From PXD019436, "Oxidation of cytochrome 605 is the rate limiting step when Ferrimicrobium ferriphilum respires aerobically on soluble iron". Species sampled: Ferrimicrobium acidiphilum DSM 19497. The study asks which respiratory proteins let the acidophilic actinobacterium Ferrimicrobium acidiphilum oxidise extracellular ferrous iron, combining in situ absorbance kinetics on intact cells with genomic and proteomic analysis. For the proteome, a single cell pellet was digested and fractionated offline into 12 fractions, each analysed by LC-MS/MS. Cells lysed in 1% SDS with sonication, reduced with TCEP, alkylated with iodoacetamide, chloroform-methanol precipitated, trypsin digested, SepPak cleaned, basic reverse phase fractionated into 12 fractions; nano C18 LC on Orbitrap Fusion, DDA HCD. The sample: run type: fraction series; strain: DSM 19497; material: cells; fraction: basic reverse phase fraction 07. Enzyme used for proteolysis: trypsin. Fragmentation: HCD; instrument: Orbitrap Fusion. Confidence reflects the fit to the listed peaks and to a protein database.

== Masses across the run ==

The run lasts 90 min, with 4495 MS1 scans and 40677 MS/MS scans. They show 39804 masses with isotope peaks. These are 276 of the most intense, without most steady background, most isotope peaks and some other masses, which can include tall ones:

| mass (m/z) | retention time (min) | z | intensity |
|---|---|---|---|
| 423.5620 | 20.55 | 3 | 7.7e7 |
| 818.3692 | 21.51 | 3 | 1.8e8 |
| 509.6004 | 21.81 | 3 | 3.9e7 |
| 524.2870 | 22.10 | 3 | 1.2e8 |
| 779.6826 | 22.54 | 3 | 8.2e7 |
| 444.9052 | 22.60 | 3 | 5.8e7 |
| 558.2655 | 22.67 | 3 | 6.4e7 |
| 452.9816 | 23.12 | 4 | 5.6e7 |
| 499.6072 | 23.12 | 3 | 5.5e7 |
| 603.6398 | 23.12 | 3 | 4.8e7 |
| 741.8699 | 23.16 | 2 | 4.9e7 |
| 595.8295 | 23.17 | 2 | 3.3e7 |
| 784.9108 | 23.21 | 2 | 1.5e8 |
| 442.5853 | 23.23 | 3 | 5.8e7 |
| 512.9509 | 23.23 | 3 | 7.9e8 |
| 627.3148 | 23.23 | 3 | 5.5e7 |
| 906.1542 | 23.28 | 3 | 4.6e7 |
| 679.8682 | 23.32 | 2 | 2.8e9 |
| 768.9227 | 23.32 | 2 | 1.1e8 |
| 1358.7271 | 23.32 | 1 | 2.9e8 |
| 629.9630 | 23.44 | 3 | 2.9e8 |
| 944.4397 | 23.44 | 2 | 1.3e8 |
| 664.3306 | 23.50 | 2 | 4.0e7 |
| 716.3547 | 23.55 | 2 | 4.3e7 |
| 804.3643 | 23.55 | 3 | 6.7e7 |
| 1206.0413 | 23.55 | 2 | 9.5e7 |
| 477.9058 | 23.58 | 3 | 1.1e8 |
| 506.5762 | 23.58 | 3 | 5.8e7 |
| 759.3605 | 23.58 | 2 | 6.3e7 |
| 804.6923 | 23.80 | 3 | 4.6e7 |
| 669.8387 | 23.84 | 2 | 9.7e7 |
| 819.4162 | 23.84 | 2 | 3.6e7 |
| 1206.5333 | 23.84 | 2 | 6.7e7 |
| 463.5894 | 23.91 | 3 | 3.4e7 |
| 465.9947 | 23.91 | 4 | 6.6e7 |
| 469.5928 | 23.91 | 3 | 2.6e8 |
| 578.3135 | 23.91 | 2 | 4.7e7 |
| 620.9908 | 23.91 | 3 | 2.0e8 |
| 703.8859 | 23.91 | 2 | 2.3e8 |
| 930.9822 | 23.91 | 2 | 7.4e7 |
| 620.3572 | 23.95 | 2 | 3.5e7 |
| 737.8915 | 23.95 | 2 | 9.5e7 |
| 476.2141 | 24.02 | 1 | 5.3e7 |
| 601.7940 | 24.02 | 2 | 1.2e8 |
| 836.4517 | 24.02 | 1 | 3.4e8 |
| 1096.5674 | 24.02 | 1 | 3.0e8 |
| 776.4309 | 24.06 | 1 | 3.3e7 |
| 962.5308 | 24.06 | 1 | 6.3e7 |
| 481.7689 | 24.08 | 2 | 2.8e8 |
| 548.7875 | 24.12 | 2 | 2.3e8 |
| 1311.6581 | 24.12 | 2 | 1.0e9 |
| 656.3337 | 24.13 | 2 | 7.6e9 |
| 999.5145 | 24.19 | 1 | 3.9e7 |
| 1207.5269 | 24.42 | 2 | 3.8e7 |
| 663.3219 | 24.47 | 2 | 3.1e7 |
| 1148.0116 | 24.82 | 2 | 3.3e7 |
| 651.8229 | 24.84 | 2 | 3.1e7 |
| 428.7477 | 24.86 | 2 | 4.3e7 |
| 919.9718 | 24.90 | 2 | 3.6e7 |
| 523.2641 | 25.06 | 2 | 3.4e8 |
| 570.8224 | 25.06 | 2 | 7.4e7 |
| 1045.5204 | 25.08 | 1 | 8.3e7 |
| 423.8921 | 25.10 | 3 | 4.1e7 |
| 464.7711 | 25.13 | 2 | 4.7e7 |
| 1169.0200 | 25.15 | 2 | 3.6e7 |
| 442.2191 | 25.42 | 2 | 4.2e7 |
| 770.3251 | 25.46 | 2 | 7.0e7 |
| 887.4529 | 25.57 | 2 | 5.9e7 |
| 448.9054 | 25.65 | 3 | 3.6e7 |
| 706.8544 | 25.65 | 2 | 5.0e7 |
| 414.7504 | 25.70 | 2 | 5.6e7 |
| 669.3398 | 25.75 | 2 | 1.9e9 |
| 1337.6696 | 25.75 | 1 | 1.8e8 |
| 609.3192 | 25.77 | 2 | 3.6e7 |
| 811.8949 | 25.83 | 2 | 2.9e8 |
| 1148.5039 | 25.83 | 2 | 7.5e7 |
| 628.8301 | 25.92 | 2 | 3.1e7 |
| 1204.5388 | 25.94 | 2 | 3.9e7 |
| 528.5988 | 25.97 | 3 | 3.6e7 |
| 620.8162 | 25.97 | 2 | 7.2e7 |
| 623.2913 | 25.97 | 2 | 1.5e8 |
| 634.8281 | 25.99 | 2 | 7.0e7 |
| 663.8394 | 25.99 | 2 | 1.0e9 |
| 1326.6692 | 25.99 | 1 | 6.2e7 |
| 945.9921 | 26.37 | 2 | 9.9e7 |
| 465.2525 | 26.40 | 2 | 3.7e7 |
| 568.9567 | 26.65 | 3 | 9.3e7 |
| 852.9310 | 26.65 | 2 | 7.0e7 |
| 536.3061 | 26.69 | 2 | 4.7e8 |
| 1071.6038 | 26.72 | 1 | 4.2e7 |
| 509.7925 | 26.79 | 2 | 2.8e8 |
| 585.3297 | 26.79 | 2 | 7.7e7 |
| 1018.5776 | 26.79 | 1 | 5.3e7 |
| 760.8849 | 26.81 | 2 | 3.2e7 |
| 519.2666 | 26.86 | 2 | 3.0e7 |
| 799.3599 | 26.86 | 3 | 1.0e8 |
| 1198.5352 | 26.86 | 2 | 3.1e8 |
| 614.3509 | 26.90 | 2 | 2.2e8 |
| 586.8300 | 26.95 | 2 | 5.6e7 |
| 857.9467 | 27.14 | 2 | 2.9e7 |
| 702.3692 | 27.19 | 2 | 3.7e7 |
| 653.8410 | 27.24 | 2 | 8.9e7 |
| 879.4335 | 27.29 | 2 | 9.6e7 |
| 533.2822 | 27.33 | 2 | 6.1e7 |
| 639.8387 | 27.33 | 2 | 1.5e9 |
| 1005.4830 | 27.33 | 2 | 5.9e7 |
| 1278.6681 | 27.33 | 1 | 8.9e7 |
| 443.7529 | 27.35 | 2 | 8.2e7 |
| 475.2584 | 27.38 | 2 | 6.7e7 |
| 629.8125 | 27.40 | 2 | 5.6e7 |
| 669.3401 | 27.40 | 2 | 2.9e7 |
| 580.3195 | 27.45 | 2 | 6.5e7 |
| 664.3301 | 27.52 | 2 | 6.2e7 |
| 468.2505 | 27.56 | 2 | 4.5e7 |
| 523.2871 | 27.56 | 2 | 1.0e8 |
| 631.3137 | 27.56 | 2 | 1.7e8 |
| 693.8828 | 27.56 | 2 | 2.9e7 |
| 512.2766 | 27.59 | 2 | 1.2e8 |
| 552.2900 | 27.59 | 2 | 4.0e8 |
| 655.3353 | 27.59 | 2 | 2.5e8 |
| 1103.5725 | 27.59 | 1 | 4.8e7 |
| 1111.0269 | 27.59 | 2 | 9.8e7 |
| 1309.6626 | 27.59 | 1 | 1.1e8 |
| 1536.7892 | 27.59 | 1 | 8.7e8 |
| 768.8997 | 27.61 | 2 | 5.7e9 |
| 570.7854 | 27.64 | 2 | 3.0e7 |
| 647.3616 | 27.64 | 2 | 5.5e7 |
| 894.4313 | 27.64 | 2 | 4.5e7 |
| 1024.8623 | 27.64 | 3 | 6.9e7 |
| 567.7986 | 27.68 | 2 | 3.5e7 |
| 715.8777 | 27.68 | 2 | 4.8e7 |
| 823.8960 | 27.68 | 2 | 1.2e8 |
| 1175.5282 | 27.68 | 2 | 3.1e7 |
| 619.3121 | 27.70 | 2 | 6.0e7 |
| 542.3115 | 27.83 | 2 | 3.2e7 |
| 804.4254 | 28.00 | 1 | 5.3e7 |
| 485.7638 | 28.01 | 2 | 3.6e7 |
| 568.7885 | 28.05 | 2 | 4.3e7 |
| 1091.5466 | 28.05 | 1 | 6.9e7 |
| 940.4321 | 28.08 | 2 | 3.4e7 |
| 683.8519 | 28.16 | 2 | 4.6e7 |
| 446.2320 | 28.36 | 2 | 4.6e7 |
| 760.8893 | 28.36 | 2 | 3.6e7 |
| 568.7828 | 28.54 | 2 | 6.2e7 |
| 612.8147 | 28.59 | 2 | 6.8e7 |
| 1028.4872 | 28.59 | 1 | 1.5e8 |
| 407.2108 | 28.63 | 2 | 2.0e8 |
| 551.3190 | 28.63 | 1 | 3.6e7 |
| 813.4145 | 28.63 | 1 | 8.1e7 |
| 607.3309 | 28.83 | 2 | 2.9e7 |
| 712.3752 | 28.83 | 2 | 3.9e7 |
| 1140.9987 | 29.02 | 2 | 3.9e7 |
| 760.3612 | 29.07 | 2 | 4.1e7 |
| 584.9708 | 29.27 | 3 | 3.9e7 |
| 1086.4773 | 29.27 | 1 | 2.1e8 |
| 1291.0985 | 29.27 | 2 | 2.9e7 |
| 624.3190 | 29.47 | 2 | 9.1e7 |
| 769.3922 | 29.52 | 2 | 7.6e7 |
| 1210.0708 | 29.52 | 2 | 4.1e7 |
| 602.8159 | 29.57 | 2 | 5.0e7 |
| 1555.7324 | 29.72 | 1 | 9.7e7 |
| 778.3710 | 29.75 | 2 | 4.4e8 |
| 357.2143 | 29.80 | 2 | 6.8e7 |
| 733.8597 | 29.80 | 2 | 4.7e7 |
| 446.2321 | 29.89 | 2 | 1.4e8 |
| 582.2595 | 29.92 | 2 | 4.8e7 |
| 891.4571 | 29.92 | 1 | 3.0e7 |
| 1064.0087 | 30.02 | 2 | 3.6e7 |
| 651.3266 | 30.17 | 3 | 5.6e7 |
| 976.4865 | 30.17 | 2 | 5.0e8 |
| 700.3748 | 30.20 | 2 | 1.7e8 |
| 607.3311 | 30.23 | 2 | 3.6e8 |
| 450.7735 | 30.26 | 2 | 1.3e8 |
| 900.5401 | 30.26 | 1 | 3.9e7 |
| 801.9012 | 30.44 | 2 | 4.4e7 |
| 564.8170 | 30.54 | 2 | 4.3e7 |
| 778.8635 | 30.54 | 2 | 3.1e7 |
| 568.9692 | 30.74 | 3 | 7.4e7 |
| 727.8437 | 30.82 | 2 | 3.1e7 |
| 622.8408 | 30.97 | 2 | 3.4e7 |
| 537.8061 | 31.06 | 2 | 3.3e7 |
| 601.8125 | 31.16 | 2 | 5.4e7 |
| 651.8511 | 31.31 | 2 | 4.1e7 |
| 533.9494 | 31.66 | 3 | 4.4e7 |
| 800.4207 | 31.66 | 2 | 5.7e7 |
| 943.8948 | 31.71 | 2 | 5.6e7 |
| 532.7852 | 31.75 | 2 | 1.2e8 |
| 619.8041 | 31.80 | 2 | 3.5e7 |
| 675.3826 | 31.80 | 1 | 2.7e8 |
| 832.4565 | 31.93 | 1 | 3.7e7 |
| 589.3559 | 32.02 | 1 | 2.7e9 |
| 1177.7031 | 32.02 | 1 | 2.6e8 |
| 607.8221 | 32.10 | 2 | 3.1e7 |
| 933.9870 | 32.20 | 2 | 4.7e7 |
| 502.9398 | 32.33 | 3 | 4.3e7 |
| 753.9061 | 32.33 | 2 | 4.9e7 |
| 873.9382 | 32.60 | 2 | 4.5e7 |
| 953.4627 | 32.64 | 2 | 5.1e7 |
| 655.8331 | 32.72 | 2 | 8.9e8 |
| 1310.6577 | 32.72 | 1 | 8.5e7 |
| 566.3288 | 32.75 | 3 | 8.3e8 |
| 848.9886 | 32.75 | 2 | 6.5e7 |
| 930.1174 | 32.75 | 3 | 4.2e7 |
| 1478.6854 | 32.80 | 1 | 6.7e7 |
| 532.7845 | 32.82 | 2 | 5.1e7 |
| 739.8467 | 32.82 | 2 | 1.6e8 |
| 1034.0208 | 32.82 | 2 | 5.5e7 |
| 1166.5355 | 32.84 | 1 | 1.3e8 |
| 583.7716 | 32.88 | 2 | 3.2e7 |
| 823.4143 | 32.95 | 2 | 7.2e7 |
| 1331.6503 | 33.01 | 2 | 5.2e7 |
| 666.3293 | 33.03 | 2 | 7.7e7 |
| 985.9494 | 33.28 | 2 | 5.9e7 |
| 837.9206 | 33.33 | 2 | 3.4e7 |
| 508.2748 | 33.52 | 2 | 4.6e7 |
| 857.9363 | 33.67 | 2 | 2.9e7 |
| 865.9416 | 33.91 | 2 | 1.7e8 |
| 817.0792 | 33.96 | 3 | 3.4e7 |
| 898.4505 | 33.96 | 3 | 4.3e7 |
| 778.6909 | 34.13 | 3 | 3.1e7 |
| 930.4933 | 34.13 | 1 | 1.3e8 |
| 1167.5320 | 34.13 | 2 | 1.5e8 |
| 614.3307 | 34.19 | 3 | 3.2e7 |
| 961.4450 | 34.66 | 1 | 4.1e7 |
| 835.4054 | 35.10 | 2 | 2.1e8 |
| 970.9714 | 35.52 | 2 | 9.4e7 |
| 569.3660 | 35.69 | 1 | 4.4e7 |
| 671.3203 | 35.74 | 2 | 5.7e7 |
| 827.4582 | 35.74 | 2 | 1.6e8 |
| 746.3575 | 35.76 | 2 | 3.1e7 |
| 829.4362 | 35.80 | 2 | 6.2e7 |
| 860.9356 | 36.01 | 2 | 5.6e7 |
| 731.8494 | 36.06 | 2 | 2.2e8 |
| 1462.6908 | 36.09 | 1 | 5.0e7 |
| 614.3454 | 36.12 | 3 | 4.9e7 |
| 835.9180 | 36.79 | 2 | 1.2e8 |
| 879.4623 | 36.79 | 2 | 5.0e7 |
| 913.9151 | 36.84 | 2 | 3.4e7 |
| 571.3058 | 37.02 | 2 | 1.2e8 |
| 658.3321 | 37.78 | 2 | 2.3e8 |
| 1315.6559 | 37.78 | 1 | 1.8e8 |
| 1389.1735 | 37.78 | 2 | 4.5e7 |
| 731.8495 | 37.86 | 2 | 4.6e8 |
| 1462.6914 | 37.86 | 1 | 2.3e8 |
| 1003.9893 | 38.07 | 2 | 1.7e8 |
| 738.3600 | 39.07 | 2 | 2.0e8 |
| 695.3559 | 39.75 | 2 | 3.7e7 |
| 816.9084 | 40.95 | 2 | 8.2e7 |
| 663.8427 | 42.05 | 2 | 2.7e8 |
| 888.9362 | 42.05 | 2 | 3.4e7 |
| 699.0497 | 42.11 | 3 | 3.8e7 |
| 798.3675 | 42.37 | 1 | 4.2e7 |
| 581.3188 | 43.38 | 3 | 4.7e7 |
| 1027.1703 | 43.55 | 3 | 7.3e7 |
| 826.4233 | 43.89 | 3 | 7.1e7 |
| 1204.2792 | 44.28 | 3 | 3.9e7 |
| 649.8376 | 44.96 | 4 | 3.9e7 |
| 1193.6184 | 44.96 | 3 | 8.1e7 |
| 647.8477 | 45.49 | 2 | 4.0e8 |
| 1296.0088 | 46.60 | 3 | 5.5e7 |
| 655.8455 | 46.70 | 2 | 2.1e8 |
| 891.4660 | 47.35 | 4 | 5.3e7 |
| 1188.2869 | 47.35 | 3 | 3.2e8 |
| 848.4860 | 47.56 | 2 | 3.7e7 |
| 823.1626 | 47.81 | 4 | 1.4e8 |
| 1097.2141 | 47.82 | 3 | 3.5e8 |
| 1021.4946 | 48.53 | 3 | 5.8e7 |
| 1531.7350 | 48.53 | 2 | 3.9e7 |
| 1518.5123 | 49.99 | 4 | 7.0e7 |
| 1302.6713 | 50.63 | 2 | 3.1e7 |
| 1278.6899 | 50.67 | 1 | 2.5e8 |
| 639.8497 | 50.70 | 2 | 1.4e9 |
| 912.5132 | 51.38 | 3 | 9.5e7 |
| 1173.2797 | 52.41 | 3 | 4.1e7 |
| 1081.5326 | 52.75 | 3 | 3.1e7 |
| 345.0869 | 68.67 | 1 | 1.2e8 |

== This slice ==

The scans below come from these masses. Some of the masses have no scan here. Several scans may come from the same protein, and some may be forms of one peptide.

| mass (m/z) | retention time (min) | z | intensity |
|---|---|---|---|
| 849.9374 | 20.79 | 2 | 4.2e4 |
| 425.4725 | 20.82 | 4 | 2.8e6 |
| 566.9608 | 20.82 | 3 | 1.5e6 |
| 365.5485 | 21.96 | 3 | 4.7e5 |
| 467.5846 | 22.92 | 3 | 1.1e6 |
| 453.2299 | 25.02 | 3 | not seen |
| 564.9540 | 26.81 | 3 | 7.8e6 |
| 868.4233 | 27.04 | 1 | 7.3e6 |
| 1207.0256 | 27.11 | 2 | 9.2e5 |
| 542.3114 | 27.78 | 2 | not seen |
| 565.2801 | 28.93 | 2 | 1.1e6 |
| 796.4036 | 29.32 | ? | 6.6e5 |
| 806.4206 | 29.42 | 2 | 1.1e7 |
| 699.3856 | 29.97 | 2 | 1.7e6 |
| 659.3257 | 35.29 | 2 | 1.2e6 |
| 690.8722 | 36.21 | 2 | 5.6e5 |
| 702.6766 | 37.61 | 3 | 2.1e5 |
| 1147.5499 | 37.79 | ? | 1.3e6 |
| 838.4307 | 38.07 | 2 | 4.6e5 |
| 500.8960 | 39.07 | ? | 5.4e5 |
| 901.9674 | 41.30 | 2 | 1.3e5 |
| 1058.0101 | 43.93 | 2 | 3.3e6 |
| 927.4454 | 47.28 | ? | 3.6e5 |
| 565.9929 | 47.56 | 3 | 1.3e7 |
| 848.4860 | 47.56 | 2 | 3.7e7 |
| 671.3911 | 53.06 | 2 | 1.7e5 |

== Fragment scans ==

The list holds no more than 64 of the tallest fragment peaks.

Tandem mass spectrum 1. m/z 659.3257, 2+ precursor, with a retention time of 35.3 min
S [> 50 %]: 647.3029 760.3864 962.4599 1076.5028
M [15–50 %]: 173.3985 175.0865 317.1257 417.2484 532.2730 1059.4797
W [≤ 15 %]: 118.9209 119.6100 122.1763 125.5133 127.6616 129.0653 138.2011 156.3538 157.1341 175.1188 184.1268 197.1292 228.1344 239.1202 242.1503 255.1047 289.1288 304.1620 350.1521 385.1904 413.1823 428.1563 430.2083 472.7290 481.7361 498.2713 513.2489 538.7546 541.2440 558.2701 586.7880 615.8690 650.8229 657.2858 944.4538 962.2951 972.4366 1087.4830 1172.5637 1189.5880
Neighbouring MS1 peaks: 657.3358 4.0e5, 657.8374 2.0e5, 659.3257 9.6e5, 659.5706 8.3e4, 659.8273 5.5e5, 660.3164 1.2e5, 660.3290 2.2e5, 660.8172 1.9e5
Candidate sequences:
* GALFDGDQPEIR	90%
Peaks accounted for:
  129.0653 b2
  175.1188 y1
  242.1503 b3
  417.2484 y3
  538.7546 y9++
  586.7880 y10-NH3++
  1059.4797 y9-NH3
  1076.5028 y9
  1172.5637 y10-NH3
  1189.5880 y10

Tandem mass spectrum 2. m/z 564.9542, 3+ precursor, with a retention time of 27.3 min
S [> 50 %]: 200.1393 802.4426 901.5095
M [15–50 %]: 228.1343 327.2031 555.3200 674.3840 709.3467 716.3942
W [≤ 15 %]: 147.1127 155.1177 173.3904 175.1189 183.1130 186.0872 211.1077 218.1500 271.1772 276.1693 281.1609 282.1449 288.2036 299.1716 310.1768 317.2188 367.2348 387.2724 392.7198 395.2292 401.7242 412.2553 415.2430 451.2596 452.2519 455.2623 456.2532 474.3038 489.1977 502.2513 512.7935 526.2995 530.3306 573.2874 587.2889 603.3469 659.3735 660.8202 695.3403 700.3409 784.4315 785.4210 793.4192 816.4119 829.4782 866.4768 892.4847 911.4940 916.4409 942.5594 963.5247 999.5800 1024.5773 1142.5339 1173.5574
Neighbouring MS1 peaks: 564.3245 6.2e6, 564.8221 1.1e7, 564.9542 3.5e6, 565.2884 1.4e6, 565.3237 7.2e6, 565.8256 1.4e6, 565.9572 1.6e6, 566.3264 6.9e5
Candidate sequences: unassigned
A peptide near this m/z would explain some peaks: NIVQAESVIR [z=2] - y1 175.1189, b2 228.1343, y2 288.2036, b3 327.2031, y3 387.2724, b4 455.2623, y4 474.3038, b5 526.2995, y5 603.3469, y6 674.3840, y7 802.4426, y8 901.5095

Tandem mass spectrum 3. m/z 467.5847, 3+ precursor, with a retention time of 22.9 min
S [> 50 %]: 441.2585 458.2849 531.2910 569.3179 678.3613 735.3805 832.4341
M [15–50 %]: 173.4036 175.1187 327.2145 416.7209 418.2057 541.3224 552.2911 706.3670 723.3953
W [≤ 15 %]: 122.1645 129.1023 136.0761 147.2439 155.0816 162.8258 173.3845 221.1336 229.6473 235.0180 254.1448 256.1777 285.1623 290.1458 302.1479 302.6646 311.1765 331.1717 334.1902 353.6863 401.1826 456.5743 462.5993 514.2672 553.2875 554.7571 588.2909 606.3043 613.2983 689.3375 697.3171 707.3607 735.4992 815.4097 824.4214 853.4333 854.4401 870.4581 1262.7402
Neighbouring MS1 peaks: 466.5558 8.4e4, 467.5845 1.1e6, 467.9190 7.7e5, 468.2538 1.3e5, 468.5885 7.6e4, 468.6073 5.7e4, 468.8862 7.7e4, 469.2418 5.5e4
Candidate sequences:
* RVANQPGFLQDR	99%
Peaks accounted for:
  155.0816 int. PG
  175.1187 y1
  221.1336 b4++
  256.1777 b2
  285.1623 b5++
  290.1458 y2
  327.2145 b3
  331.1717 y5-NH3++
  353.6863 b7-NH3++
  401.1826 y3-NH3
  416.7209 y7++
  418.2057 y3
  441.2585 b4
  514.2672 y4-NH3
  531.2910 y4
  541.3224 a5
  552.2911 b5-NH3
  569.3179 b5
  678.3613 y5
  706.3670 b7-NH3
  723.3953 b7
  735.3805 y6
  815.4097 y7-NH3
  832.4341 y7
  853.4333 b8-NH3
  870.4581 b8

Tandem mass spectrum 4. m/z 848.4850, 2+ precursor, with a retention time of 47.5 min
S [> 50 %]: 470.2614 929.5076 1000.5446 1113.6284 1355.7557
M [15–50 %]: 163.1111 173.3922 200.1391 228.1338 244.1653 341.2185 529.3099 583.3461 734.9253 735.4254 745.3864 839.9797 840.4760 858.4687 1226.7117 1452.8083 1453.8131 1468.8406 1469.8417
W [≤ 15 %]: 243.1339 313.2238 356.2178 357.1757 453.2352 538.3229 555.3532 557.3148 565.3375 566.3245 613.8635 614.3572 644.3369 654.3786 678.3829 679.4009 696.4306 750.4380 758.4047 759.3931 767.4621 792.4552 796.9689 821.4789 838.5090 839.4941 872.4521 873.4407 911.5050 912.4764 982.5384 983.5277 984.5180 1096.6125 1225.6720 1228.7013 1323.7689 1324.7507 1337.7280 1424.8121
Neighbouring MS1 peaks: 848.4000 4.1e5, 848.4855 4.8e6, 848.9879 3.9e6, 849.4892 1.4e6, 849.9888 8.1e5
Candidate sequences:
* NLLEILAALTDREPK	99%
Peaks accounted for:
  200.1391 a2
  228.1338 b2
  243.1339 int. LE
  244.1653 y2
  313.2238 a3
  341.2185 b3
  356.2178 int. LLE
  453.2352 b4-NH3
  470.2614 b4
  529.3099 y4
  555.3532 a5
  557.3148 y10++
  565.3375 b5-H2O
  566.3245 b5-NH3
  583.3461 b5
  613.8635 y11++
  644.3369 y5
  678.3829 y12++
  679.4009 b6-NH3
  696.4306 b6
  734.9253 y13++
  735.4254 y13++ M+1
  745.3864 y6
  750.4380 b7-NH3
  767.4621 b7
  821.4789 b8-NH3
  838.5090 b8
  839.9797 precursor-NH3++
  840.4760 precursor-NH3++ M+1
  858.4687 y7
  911.5050 y8-H2O
  912.4764 y8-NH3
  929.5076 y8
  982.5384 y9-H2O
  1000.5446 y9
  1113.6284 y10
  1226.7117 y11
  1323.7689 b12
  1355.7557 y12
  1424.8121 a13
  1452.8083 b13
  1453.8131 b13 M+1
  1468.8406 y13
  1469.8417 y13 M+1

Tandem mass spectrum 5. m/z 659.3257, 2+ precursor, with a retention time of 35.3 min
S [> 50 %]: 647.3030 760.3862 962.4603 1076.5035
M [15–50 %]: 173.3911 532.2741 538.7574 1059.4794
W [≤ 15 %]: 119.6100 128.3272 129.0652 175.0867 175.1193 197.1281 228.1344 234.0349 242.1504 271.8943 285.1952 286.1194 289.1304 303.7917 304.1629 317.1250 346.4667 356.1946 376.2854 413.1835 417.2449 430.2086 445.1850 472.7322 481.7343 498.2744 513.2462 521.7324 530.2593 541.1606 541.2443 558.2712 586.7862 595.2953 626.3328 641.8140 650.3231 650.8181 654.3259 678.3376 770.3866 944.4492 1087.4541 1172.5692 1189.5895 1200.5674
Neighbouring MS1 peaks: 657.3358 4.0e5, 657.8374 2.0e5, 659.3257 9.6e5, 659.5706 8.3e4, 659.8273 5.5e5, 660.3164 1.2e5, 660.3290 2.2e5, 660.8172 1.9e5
The same precursor as scan 1 and at about the same time. Shared peaks include scan 1's b2, b3, y1, y3, y9, y9++ and y10.
Candidate sequences:
* GALFDGDQPEIR	85%
Peaks accounted for:
  129.0652 b2
  175.1193 y1
  242.1504 b3
  417.2449 y3
  538.7574 y9++
  586.7862 y10-NH3++
  595.2953 y10++
  650.3231 precursor-H2O++
  650.8181 precursor-NH3++
  1059.4794 y9-NH3
  1076.5035 y9
  1172.5692 y10-NH3
  1189.5895 y10

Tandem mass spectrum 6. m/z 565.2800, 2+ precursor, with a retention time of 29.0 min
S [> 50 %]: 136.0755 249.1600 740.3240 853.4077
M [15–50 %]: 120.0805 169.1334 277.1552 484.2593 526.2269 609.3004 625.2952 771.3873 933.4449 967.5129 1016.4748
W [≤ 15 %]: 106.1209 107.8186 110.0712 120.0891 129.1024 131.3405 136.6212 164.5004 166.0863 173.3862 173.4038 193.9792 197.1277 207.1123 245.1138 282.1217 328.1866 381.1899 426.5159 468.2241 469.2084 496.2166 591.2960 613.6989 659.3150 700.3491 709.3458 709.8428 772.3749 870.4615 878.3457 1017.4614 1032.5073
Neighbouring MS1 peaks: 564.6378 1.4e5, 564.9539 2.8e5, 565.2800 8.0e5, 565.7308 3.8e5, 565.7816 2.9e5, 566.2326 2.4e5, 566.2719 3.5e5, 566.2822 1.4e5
Candidate sequences:
* LYLDVGSHPE	99%
Peaks accounted for:
  110.0712 immonium H
  136.0755 immonium Y
  245.1138 y2
  249.1600 a2
  277.1552 b2
  282.1217 int. GSH
  328.1866 int. LDV
  381.1899 int. VGSH
  469.2084 y4
  526.2269 y5
  625.2952 y6
  740.3240 y7
  853.4077 y8
  1016.4748 y9

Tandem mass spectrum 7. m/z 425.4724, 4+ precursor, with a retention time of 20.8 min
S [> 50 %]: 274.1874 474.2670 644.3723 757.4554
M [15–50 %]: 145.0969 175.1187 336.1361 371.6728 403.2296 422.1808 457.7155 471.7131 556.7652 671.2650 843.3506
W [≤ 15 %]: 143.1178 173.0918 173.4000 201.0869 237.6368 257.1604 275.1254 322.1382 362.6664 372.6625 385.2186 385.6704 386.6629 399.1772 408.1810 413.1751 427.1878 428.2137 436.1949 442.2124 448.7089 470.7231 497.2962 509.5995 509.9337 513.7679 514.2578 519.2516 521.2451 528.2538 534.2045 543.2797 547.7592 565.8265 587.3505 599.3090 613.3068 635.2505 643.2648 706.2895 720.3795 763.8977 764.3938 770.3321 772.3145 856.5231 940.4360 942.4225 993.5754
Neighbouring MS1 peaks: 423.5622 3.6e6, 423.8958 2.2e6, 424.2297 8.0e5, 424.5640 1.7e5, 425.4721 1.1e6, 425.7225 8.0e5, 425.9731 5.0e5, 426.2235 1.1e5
Candidate sequences:
* ATSGDHHHVIGLAEVR	99%
Peaks accounted for:
  145.0969 a2
  173.0918 b2
  175.1187 y1
  201.0869 int. AE
  237.6368 y4++
  257.1604 y2-NH3
  274.1874 y2
  275.1254 int. HH
  385.2186 y3-H2O
  403.2296 y3
  413.1751 b8-H2O++
  422.1808 b8++
  471.7131 b9++
  474.2670 y4
  497.2962 y9++
  509.5995 y14+++
  509.9337 y14+++ M+1
  519.2516 b10-H2O++
  528.2538 b10++
  543.2797 y15+++
  547.7592 b11-H2O++
  556.7652 b11++
  565.8265 y10++
  587.3505 y5
  613.3068 b12++
  644.3723 y6
  706.2895 b7
  720.3795 y13++
  757.4554 y7
  763.8977 y14++
  764.3938 y14++ M+1
  843.3506 b8
  856.5231 y8
  942.4225 b9
  993.5754 y9

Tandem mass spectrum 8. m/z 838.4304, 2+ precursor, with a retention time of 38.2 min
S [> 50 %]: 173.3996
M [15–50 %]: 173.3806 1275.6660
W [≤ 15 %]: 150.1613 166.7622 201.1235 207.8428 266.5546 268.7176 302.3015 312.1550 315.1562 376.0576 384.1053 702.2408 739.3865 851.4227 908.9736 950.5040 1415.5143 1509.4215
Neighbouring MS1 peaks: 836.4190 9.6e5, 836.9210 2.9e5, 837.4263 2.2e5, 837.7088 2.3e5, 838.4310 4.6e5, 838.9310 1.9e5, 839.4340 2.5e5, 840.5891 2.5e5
Candidate sequences:
* ISEAPEVVIDFTEAR	90%
Peaks accounted for:
  201.1235 b2
  312.1550 b3-H2O
  851.4227 y7
  950.5040 y8
  1275.6660 y11

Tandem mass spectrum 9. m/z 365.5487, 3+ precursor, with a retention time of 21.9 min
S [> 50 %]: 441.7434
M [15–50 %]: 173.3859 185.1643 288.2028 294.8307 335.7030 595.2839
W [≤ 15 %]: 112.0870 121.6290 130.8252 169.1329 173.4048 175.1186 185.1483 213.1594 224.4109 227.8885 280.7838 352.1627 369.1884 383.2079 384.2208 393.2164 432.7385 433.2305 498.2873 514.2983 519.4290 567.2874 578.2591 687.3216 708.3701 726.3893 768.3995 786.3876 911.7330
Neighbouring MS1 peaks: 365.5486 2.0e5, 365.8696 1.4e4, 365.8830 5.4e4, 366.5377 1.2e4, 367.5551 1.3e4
Candidate sequences:
* VLPDRPEIR	99%
Peaks accounted for:
  112.0870 immonium R-NH3
  175.1186 y1
  185.1643 a2
  213.1594 b2
  288.2028 y2
  294.8307 y7+++
  335.7030 y5++
  369.1884 int. PDR
  393.2164 y6++
  432.7385 y7-H2O++
  433.2305 y7-NH3++
  441.7434 y7++
  498.2873 y8++
  514.2983 y4
  595.2839 int. PDRPE
  708.3701 int. PDRPEI
  768.3995 y6-NH3

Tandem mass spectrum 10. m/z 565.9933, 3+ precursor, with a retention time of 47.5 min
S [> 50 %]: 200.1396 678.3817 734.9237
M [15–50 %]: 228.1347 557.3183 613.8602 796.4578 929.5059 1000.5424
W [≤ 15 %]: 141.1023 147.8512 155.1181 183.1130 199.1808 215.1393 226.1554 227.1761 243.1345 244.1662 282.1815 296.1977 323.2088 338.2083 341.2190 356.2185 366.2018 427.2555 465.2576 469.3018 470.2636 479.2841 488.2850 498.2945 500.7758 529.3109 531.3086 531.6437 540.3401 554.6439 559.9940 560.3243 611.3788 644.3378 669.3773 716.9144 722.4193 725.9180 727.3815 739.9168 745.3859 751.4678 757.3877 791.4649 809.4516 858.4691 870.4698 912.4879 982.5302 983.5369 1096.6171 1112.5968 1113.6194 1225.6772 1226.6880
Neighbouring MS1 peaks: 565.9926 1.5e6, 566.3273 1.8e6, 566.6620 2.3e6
The same neutral mass as scan 4, in a different charge state and at about the same time. The peaks in common include scan 4's y7, y8, y9, y10, y10++, y11++, y12++ and y13++.
Candidate sequences:
* NLLEILAALTDREPK	99%
Peaks accounted for:
  199.1808 int. LL-CO
  200.1396 a2
  215.1393 int. LT
  226.1554 y2-H2O
  227.1761 int. LL
  228.1347 b2
  243.1345 int. LE
  244.1662 y2
  323.2088 b3-H2O
  338.2083 int. LLE-H2O
  341.2190 b3
  356.2185 int. LLE
  427.2555 int. EILA
  465.2576 y8++
  469.3018 int. LLEI
  470.2636 b4
  500.7758 y9++
  529.3109 y4
  557.3183 y10++
  559.9940 precursor-H2O+++
  560.3243 precursor-NH3+++
  613.8602 y11++
  644.3378 y5
  669.3773 y12-H2O++
  678.3817 y12++
  725.9180 y13-H2O++
  727.3815 y6-H2O
  734.9237 y13++
  745.3859 y6
  791.4649 y14++
  858.4691 y7
  912.4879 y8-NH3
  929.5059 y8
  982.5302 y9-H2O
  1000.5424 y9
  1113.6194 y10

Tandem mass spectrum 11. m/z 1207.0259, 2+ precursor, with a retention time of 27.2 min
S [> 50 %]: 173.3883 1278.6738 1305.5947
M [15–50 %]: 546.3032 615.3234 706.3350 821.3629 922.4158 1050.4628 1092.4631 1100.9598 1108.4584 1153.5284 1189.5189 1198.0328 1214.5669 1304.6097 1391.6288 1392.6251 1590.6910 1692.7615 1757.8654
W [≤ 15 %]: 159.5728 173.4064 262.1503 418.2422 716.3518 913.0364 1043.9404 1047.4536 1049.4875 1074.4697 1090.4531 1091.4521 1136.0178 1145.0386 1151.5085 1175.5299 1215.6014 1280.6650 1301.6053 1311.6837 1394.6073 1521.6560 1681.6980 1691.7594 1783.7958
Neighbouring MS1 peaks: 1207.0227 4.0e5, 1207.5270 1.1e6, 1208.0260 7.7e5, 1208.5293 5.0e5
Candidate sequences: unidentified

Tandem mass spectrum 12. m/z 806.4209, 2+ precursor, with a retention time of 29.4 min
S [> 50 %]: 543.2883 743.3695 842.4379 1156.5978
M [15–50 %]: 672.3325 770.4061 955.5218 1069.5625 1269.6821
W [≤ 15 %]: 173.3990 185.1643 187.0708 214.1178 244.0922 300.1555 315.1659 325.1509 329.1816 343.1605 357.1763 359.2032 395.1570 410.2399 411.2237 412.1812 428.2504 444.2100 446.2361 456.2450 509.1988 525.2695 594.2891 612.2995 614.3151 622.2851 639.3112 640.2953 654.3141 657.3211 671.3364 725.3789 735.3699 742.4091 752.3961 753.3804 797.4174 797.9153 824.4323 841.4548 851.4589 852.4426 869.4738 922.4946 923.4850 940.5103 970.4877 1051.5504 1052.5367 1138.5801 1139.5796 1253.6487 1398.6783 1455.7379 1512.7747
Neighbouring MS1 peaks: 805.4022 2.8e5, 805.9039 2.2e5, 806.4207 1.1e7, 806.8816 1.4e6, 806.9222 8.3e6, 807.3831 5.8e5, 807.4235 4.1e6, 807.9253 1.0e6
Candidate sequences:
* VGGELSNIVAEPSPSR	99%
Peaks accounted for:
  187.0708 int. GE
  214.1178 b3
  244.0922 int. GGE
  300.1555 int. GEL
  315.1659 a4
  325.1509 b4-H2O
  343.1605 b4
  357.1763 int. GGEL
  359.2032 y3
  428.2504 a5
  444.2100 int. ELSN
  446.2361 y4
  456.2450 b5
  525.2695 b6-H2O
  543.2883 y5
  639.3112 b7-H2O
  640.2953 b7-NH3
  657.3211 b7
  672.3325 y6
  742.4091 a8
  743.3695 y7
  752.3961 b8-H2O
  753.3804 b8-NH3
  770.4061 b8
  797.4174 precursor-H2O++
  797.9153 precursor-NH3++
  824.4323 y8-H2O
  842.4379 y8
  851.4589 b9-H2O
  852.4426 b9-NH3
  869.4738 b9
  922.4946 b10-H2O
  923.4850 b10-NH3
  940.5103 b10
  955.5218 y9
  1051.5504 b11-H2O
  1052.5367 b11-NH3
  1069.5625 b11
  1138.5801 y11-H2O
  1139.5796 y11-NH3
  1156.5978 y11
  1253.6487 b13
  1269.6821 y12
  1455.7379 y14
  1512.7747 y15

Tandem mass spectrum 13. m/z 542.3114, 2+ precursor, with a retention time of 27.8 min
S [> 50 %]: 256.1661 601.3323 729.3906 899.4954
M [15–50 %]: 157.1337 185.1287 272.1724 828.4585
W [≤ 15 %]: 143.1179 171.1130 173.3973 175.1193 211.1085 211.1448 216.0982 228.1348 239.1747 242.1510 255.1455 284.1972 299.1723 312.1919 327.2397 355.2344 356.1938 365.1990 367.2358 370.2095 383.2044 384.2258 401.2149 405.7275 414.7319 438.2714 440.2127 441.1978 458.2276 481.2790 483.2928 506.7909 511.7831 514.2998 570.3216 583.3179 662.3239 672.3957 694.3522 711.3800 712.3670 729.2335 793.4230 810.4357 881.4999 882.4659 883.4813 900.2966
Candidate sequences:
* ALAVQSLEPR	99%
Peaks accounted for:
  143.1179 int. AV-CO
  157.1337 a2
  171.1130 int. AV
  175.1193 y1
  185.1287 b2
  216.0982 int. QS
  228.1348 int. VQ
  255.1455 y2-NH3
  256.1661 b3
  272.1724 y2
  284.1972 int. LAV
  299.1723 int. AVQ
  327.2397 a4
  355.2344 b4
  356.1938 y6-H2O++
  365.1990 y6++
  383.2044 y3-H2O
  401.2149 y3
  405.7275 y7-H2O++
  414.7319 y7++
  458.2276 int. QSLE
  483.2928 b5
  506.7909 y9++
  514.2998 y4
  570.3216 b6
  583.3179 y5-H2O
  601.3323 y5
  711.3800 y6-H2O
  712.3670 y6-NH3
  729.3906 y6
  828.4585 y7
  882.4659 y8-NH3
  899.4954 y8

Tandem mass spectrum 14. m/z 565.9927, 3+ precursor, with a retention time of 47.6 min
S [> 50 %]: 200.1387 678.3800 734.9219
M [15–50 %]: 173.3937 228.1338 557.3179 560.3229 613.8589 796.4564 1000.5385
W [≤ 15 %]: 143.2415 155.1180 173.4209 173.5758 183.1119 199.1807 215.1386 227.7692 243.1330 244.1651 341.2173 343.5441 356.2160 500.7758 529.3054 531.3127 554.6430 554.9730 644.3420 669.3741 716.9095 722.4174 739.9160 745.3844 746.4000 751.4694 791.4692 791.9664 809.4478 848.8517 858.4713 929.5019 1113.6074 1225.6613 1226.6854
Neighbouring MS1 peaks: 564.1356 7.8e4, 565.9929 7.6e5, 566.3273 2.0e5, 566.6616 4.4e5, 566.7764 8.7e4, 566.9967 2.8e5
Same neutral mass as scan 4, in a different charge state and at about the same time. The peaks in common include that scan's y7, y8, y9, y10, y10++, y11++, y12++ and y13++.
Candidate sequences:
* NLLEILAALTDREPK	99%
Peaks accounted for:
  200.1387 a2
  215.1386 int. LT
  228.1338 b2
  243.1330 int. LE
  244.1651 y2
  341.2173 b3
  356.2160 int. LLE
  500.7758 y9++
  529.3054 y4
  557.3179 y10++
  560.3229 precursor-NH3+++
  613.8589 y11++
  644.3420 y5
  669.3741 y12-H2O++
  678.3800 y12++
  734.9219 y13++
  745.3844 y6
  791.4692 y14++
  791.9664 y14++ M+1
  858.4713 y7
  929.5019 y8
  1000.5385 y9
  1113.6074 y10

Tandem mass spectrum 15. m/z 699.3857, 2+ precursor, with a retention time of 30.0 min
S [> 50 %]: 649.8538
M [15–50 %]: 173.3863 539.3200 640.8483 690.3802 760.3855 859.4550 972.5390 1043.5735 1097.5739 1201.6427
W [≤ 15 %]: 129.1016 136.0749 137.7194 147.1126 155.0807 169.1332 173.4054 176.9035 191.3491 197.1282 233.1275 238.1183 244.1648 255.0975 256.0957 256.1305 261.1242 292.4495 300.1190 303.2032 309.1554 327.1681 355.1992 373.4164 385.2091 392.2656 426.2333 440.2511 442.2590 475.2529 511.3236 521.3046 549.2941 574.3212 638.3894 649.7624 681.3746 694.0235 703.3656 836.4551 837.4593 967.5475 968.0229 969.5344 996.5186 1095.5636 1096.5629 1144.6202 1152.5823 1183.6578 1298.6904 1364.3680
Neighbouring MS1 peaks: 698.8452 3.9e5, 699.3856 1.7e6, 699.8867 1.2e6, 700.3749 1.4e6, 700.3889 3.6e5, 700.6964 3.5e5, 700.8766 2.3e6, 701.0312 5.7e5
Candidate sequences:
* VPGTALVGEVGDGVK	99%
Peaks accounted for:
  129.1016 y1-H2O
  147.1126 y1
  155.0807 int. PG
  169.1332 a2
  197.1282 b2
  238.1183 int. PGT-H2O
  256.1305 int. PGT
  303.2032 y3
  327.1681 int. PGTA
  355.1992 b4
  385.2091 int. VGEV
  426.2333 b5
  440.2511 int. PGTAL
  475.2529 y5
  511.3236 a6
  521.3046 b6-H2O
  539.3200 b6
  574.3212 y6
  638.3894 b7
  640.8483 y14-H2O++
  649.8538 y14++
  690.3802 precursor-H2O++
  703.3656 y7
  760.3855 y8
  859.4550 y9
  972.5390 y10
  1043.5735 y11
  1095.5636 b12
  1096.5629 b12 M+1
  1144.6202 y12
  1152.5823 b13
  1201.6427 y13
  1298.6904 y14

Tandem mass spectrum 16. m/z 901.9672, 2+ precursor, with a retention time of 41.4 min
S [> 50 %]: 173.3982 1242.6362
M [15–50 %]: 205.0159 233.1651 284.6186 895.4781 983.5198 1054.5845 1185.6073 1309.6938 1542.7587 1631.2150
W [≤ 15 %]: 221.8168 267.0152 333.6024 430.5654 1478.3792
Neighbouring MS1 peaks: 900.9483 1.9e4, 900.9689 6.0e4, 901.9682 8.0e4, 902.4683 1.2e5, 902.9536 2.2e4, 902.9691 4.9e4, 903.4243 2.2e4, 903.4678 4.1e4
Candidate sequences:
* FISNVGMATNYLVFAR	90%
Peaks accounted for:
  233.1651 a2
  983.5198 y8
  1054.5845 y9
  1185.6073 y10
  1242.6362 y11
  1542.7587 y14

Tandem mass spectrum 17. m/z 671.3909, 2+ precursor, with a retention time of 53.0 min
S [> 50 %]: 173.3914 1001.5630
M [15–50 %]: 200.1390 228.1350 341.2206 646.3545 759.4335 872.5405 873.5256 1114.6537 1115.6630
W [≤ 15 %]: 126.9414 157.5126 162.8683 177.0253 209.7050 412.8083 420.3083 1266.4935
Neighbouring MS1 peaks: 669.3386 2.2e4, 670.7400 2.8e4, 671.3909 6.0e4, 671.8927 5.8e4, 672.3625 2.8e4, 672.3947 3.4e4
Compared with scan 4, this peptide measures about 354.19 Da lighter. Shared peaks include that scan's b2 and b3. Moved by the same mass: that scan's y9 to 646.3545 (y6 here), y10 to 759.4335 (y7 here), y12 to 1001.5630 (y9 here), y13 to 1114.6537 (y10 here).
Candidate sequences:
* NLLEILAALTDR	90%
Peaks accounted for:
  200.1390 a2
  228.1350 b2
  341.2206 b3
  646.3545 y6
  759.4335 y7
  1001.5630 y9
  1114.6537 y10
  1115.6630 y10 M+1

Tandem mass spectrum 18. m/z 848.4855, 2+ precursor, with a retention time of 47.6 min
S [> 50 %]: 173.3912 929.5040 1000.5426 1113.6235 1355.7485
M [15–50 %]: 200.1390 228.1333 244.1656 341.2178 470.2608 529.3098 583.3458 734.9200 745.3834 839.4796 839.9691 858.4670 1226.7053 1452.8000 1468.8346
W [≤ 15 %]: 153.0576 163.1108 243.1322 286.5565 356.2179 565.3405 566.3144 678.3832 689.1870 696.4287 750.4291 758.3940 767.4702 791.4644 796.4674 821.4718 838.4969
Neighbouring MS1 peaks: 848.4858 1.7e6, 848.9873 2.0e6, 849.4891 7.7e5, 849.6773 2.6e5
Same neutral mass as scan 14, at another charge and at about the same time. The peaks in common include scan 14's y6, y7, y8, y9, y10, y12++, y13++ and y14++.
Candidate sequences:
* NLLEILAALTDREPK	99%
Peaks accounted for:
  200.1390 a2
  228.1333 b2
  243.1322 int. LE
  244.1656 y2
  341.2178 b3
  356.2179 int. LLE
  470.2608 b4
  529.3098 y4
  565.3405 b5-H2O
  566.3144 b5-NH3
  583.3458 b5
  678.3832 y12++
  696.4287 b6
  734.9200 y13++
  745.3834 y6
  767.4702 b7
  791.4644 y14++
  821.4718 b8-NH3
  838.4969 b8
  839.4796 precursor-H2O++
  839.9691 precursor-NH3++
  858.4670 y7
  929.5040 y8
  1000.5426 y9
  1113.6235 y10
  1226.7053 y11
  1355.7485 y12
  1452.8000 b13
  1468.8346 y13

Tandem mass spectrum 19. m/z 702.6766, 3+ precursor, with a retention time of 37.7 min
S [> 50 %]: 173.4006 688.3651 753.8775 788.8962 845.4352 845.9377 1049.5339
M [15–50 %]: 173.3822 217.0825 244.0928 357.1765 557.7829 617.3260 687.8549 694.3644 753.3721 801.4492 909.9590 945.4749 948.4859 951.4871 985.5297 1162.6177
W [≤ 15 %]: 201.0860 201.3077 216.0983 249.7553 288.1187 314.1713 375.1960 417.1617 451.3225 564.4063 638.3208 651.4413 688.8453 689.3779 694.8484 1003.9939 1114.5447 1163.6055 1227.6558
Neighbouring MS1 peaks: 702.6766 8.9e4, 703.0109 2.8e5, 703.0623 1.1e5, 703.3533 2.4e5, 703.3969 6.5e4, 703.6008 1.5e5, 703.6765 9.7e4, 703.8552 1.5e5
Candidate sequences:
* TDAELAMVTEELDRVNGSR	90%
Peaks accounted for:
  217.0825 b2
  288.1187 b3
  314.1713 int. AEL
  417.1617 b4
  638.3208 y11++
  687.8549 y12++
  753.3721 y13++
  753.8775 y13++ M+1
  788.8962 y14++
  845.4352 y15++
  845.9377 y15++ M+1
  909.9590 y16++
  945.4749 y17++

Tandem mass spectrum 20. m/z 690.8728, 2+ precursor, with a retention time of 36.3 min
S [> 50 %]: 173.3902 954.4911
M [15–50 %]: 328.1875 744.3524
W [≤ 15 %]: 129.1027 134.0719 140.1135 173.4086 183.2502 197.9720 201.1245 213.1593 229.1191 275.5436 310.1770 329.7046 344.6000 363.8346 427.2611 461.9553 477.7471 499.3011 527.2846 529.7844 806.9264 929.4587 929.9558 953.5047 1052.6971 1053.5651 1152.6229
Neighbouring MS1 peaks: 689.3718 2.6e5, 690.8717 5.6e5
Candidate sequences:
* Q[Deamidated]VVVPLPDLDER	80%
Peaks accounted for:
  201.1245 a2
  229.1191 b2
  310.1770 b3-H2O
  328.1875 b3
  427.2611 b4
  477.7471 y8++
  527.2846 y9++
  744.3524 y6
  954.4911 y8
  1053.5651 y9
  1152.6229 y10

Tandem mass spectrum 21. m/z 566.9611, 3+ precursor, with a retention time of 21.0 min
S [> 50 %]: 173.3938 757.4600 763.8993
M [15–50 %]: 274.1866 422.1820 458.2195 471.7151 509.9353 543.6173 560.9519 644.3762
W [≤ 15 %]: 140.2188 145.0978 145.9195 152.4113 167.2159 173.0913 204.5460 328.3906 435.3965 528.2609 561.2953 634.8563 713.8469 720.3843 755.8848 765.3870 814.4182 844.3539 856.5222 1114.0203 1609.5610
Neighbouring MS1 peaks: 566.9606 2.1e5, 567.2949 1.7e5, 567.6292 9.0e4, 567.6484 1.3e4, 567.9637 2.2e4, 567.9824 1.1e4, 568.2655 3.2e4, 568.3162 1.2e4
The same neutral mass as scan 7, at another charge and at about the same time. The peaks in common include that scan's b9++, b10++, y2, y6, y7, y8, y13++ and y14++.
Candidate sequences:
* ATSGDHHHVIGLAEVR	90%
Peaks accounted for:
  145.0978 a2
  173.0913 b2
  274.1866 y2
  422.1820 b8++
  471.7151 b9++
  528.2609 b10++
  560.9519 precursor-H2O+++
  561.2953 precursor-NH3+++
  644.3762 y6
  720.3843 y13++
  757.4600 y7
  763.8993 y14++
  814.4182 y15++
  856.5222 y8

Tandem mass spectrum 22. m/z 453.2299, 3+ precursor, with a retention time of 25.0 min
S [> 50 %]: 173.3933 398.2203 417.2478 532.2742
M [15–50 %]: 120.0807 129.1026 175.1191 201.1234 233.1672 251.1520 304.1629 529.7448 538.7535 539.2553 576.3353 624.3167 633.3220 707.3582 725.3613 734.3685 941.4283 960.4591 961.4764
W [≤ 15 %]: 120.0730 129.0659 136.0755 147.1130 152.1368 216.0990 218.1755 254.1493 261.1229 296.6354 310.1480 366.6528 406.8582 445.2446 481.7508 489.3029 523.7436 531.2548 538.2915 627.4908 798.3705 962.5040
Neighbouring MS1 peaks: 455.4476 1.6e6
Candidate sequences:
* FLHPETTDLER	99%
Peaks accounted for:
  120.0807 immonium F
  175.1191 y1
  233.1672 a2
  251.1520 int. LH
  304.1629 y2
  398.2203 b3
  417.2478 y3
  532.2742 y4
  624.3167 b5
  633.3220 y5
  707.3582 b6-H2O
  725.3613 b6
  734.3685 y6
  941.4283 b8
  960.4591 y8

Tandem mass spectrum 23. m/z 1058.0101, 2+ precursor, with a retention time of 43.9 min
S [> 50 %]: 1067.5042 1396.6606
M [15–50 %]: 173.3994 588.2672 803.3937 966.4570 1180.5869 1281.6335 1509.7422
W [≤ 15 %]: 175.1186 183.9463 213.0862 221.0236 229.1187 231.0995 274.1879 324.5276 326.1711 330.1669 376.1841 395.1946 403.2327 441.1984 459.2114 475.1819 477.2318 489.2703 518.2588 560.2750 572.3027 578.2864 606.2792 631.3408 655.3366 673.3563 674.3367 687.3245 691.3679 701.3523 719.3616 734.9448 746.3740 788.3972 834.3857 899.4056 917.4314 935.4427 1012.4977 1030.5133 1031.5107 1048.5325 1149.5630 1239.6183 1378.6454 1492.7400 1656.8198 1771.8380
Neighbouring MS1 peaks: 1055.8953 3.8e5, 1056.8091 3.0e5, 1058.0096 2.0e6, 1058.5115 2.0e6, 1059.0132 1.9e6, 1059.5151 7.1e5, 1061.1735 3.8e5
Candidate sequences:
* ETIDFIDTITYGDIDEVR	99%
Peaks accounted for:
  175.1186 y1
  213.0862 b2-H2O
  229.1187 int. ID
  231.0995 b2
  274.1879 y2
  326.1711 b3-H2O
  330.1669 int. TID
  403.2327 y3
  441.1984 b4-H2O
  459.2114 b4
  489.2703 int. IDFI
  518.2588 y4
  578.2864 a5
  588.2672 b5-H2O
  606.2792 b5
  631.3408 y5
  691.3679 a6
  701.3523 b6-H2O
  719.3616 b6
  746.3740 y6
  803.3937 y7
  834.3857 b7
  917.4314 b8-H2O
  935.4427 b8
  966.4570 y8
  1030.5133 b9-H2O
  1031.5107 b9-H2O M+1
  1048.5325 b9
  1067.5042 y9
  1149.5630 b10
  1180.5869 y10
  1281.6335 y11
  1378.6454 y12-H2O
  1396.6606 y12
  1492.7400 y13-NH3
  1509.7422 y13
  1656.8198 y14
  1771.8380 y15

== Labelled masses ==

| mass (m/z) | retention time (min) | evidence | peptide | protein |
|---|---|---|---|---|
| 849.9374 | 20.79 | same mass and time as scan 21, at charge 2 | ATSGDHHHVIGLAEVR | smc1 |
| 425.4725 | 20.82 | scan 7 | ATSGDHHHVIGLAEVR | smc1 |
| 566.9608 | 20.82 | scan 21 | ATSGDHHHVIGLAEVR | smc1 |
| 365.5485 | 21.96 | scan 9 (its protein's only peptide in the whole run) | VLPDRPEIR | rpmD (rests on one peptide) |
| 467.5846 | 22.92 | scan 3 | RVANQPGFLQDR | dapB |
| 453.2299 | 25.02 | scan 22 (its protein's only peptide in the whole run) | FLHPETTDLER | acoA3 (rests on one peptide) |
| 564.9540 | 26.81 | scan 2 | unknown | - |
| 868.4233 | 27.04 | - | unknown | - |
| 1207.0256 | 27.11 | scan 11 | unknown | - |
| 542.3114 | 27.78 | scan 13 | ALAVQSLEPR | ER-bound oxygenase mpaB/mpaB'/Rubber oxygenase catalytic domain-containing protein (A0A0D8FU16) |
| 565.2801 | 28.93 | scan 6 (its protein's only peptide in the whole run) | LYLDVGSHPE | pafA (rests on one peptide) |
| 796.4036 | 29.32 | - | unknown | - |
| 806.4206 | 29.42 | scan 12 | VGGELSNIVAEPSPSR | ER-bound oxygenase mpaB/mpaB'/Rubber oxygenase catalytic domain-containing protein (A0A0D8FU16) |
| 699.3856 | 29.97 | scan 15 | VPGTALVGEVGDGVK | acdA5 |
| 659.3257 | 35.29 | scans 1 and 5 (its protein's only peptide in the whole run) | GALFDGDQPEIR | Type ISP restriction-modification enzyme LLaBIII C-terminal specificity domain-containing protein (A0A0D8FPN7) (rests on one peptide) |
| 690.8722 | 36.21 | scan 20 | Q[Deamidated]VVVPLPDLDER (uncertain) | ftsH1, if the peptide is right |
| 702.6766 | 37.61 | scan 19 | TDAELAMVTEELDRVNGSR | smc1 |
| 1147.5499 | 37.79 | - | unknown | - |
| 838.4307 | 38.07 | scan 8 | ISEAPEVVIDFTEAR | dapB |
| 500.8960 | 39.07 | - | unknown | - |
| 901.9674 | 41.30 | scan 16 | FISNVGMATNYLVFAR | acdA5 |
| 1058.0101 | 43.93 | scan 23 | ETIDFIDTITYGDIDEVR | ER-bound oxygenase mpaB/mpaB'/Rubber oxygenase catalytic domain-containing protein (A0A0D8FU16) |
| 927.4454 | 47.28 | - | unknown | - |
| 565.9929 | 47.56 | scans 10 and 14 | NLLEILAALTDREPK | trpS |
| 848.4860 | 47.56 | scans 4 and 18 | NLLEILAALTDREPK | trpS |
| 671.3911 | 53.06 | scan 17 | NLLEILAALTDR | trpS |

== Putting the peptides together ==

- Scans 3 and 8: 2 peptides of 4-hydroxy-tetrahydrodipicolinate reductase (dapB, A0A0D8FWD4). These scans cover residues 65-79 and 176-187 of its 270 residues.
- Scans 4, 10, 14, 17 and 18: 2 peptides of Tryptophan--tRNA ligase (trpS, A0A0D8FX80). These scans cover residues 246-260 of its 339 residues.
- Scans 7, 19 and 21: 2 peptides of Chromosome partition protein Smc (smc1, A0A0D8FW87). These scans cover residues 310-328 and 777-792 of its 1128 residues.
- Scans 12, 13 and 23: 3 peptides of ER-bound oxygenase mpaB/mpaB'/Rubber oxygenase catalytic domain-containing protein (FEAC_25090, A0A0D8FU16). These scans cover residues 27-36, 57-74 and 234-249 of its 265 residues.
- Scans 15 and 16: 2 peptides of Acyl-CoA dehydrogenase (acdA5, A0A0D8FQ85). These scans cover residues 151-166 and 214-228 of its 383 residues.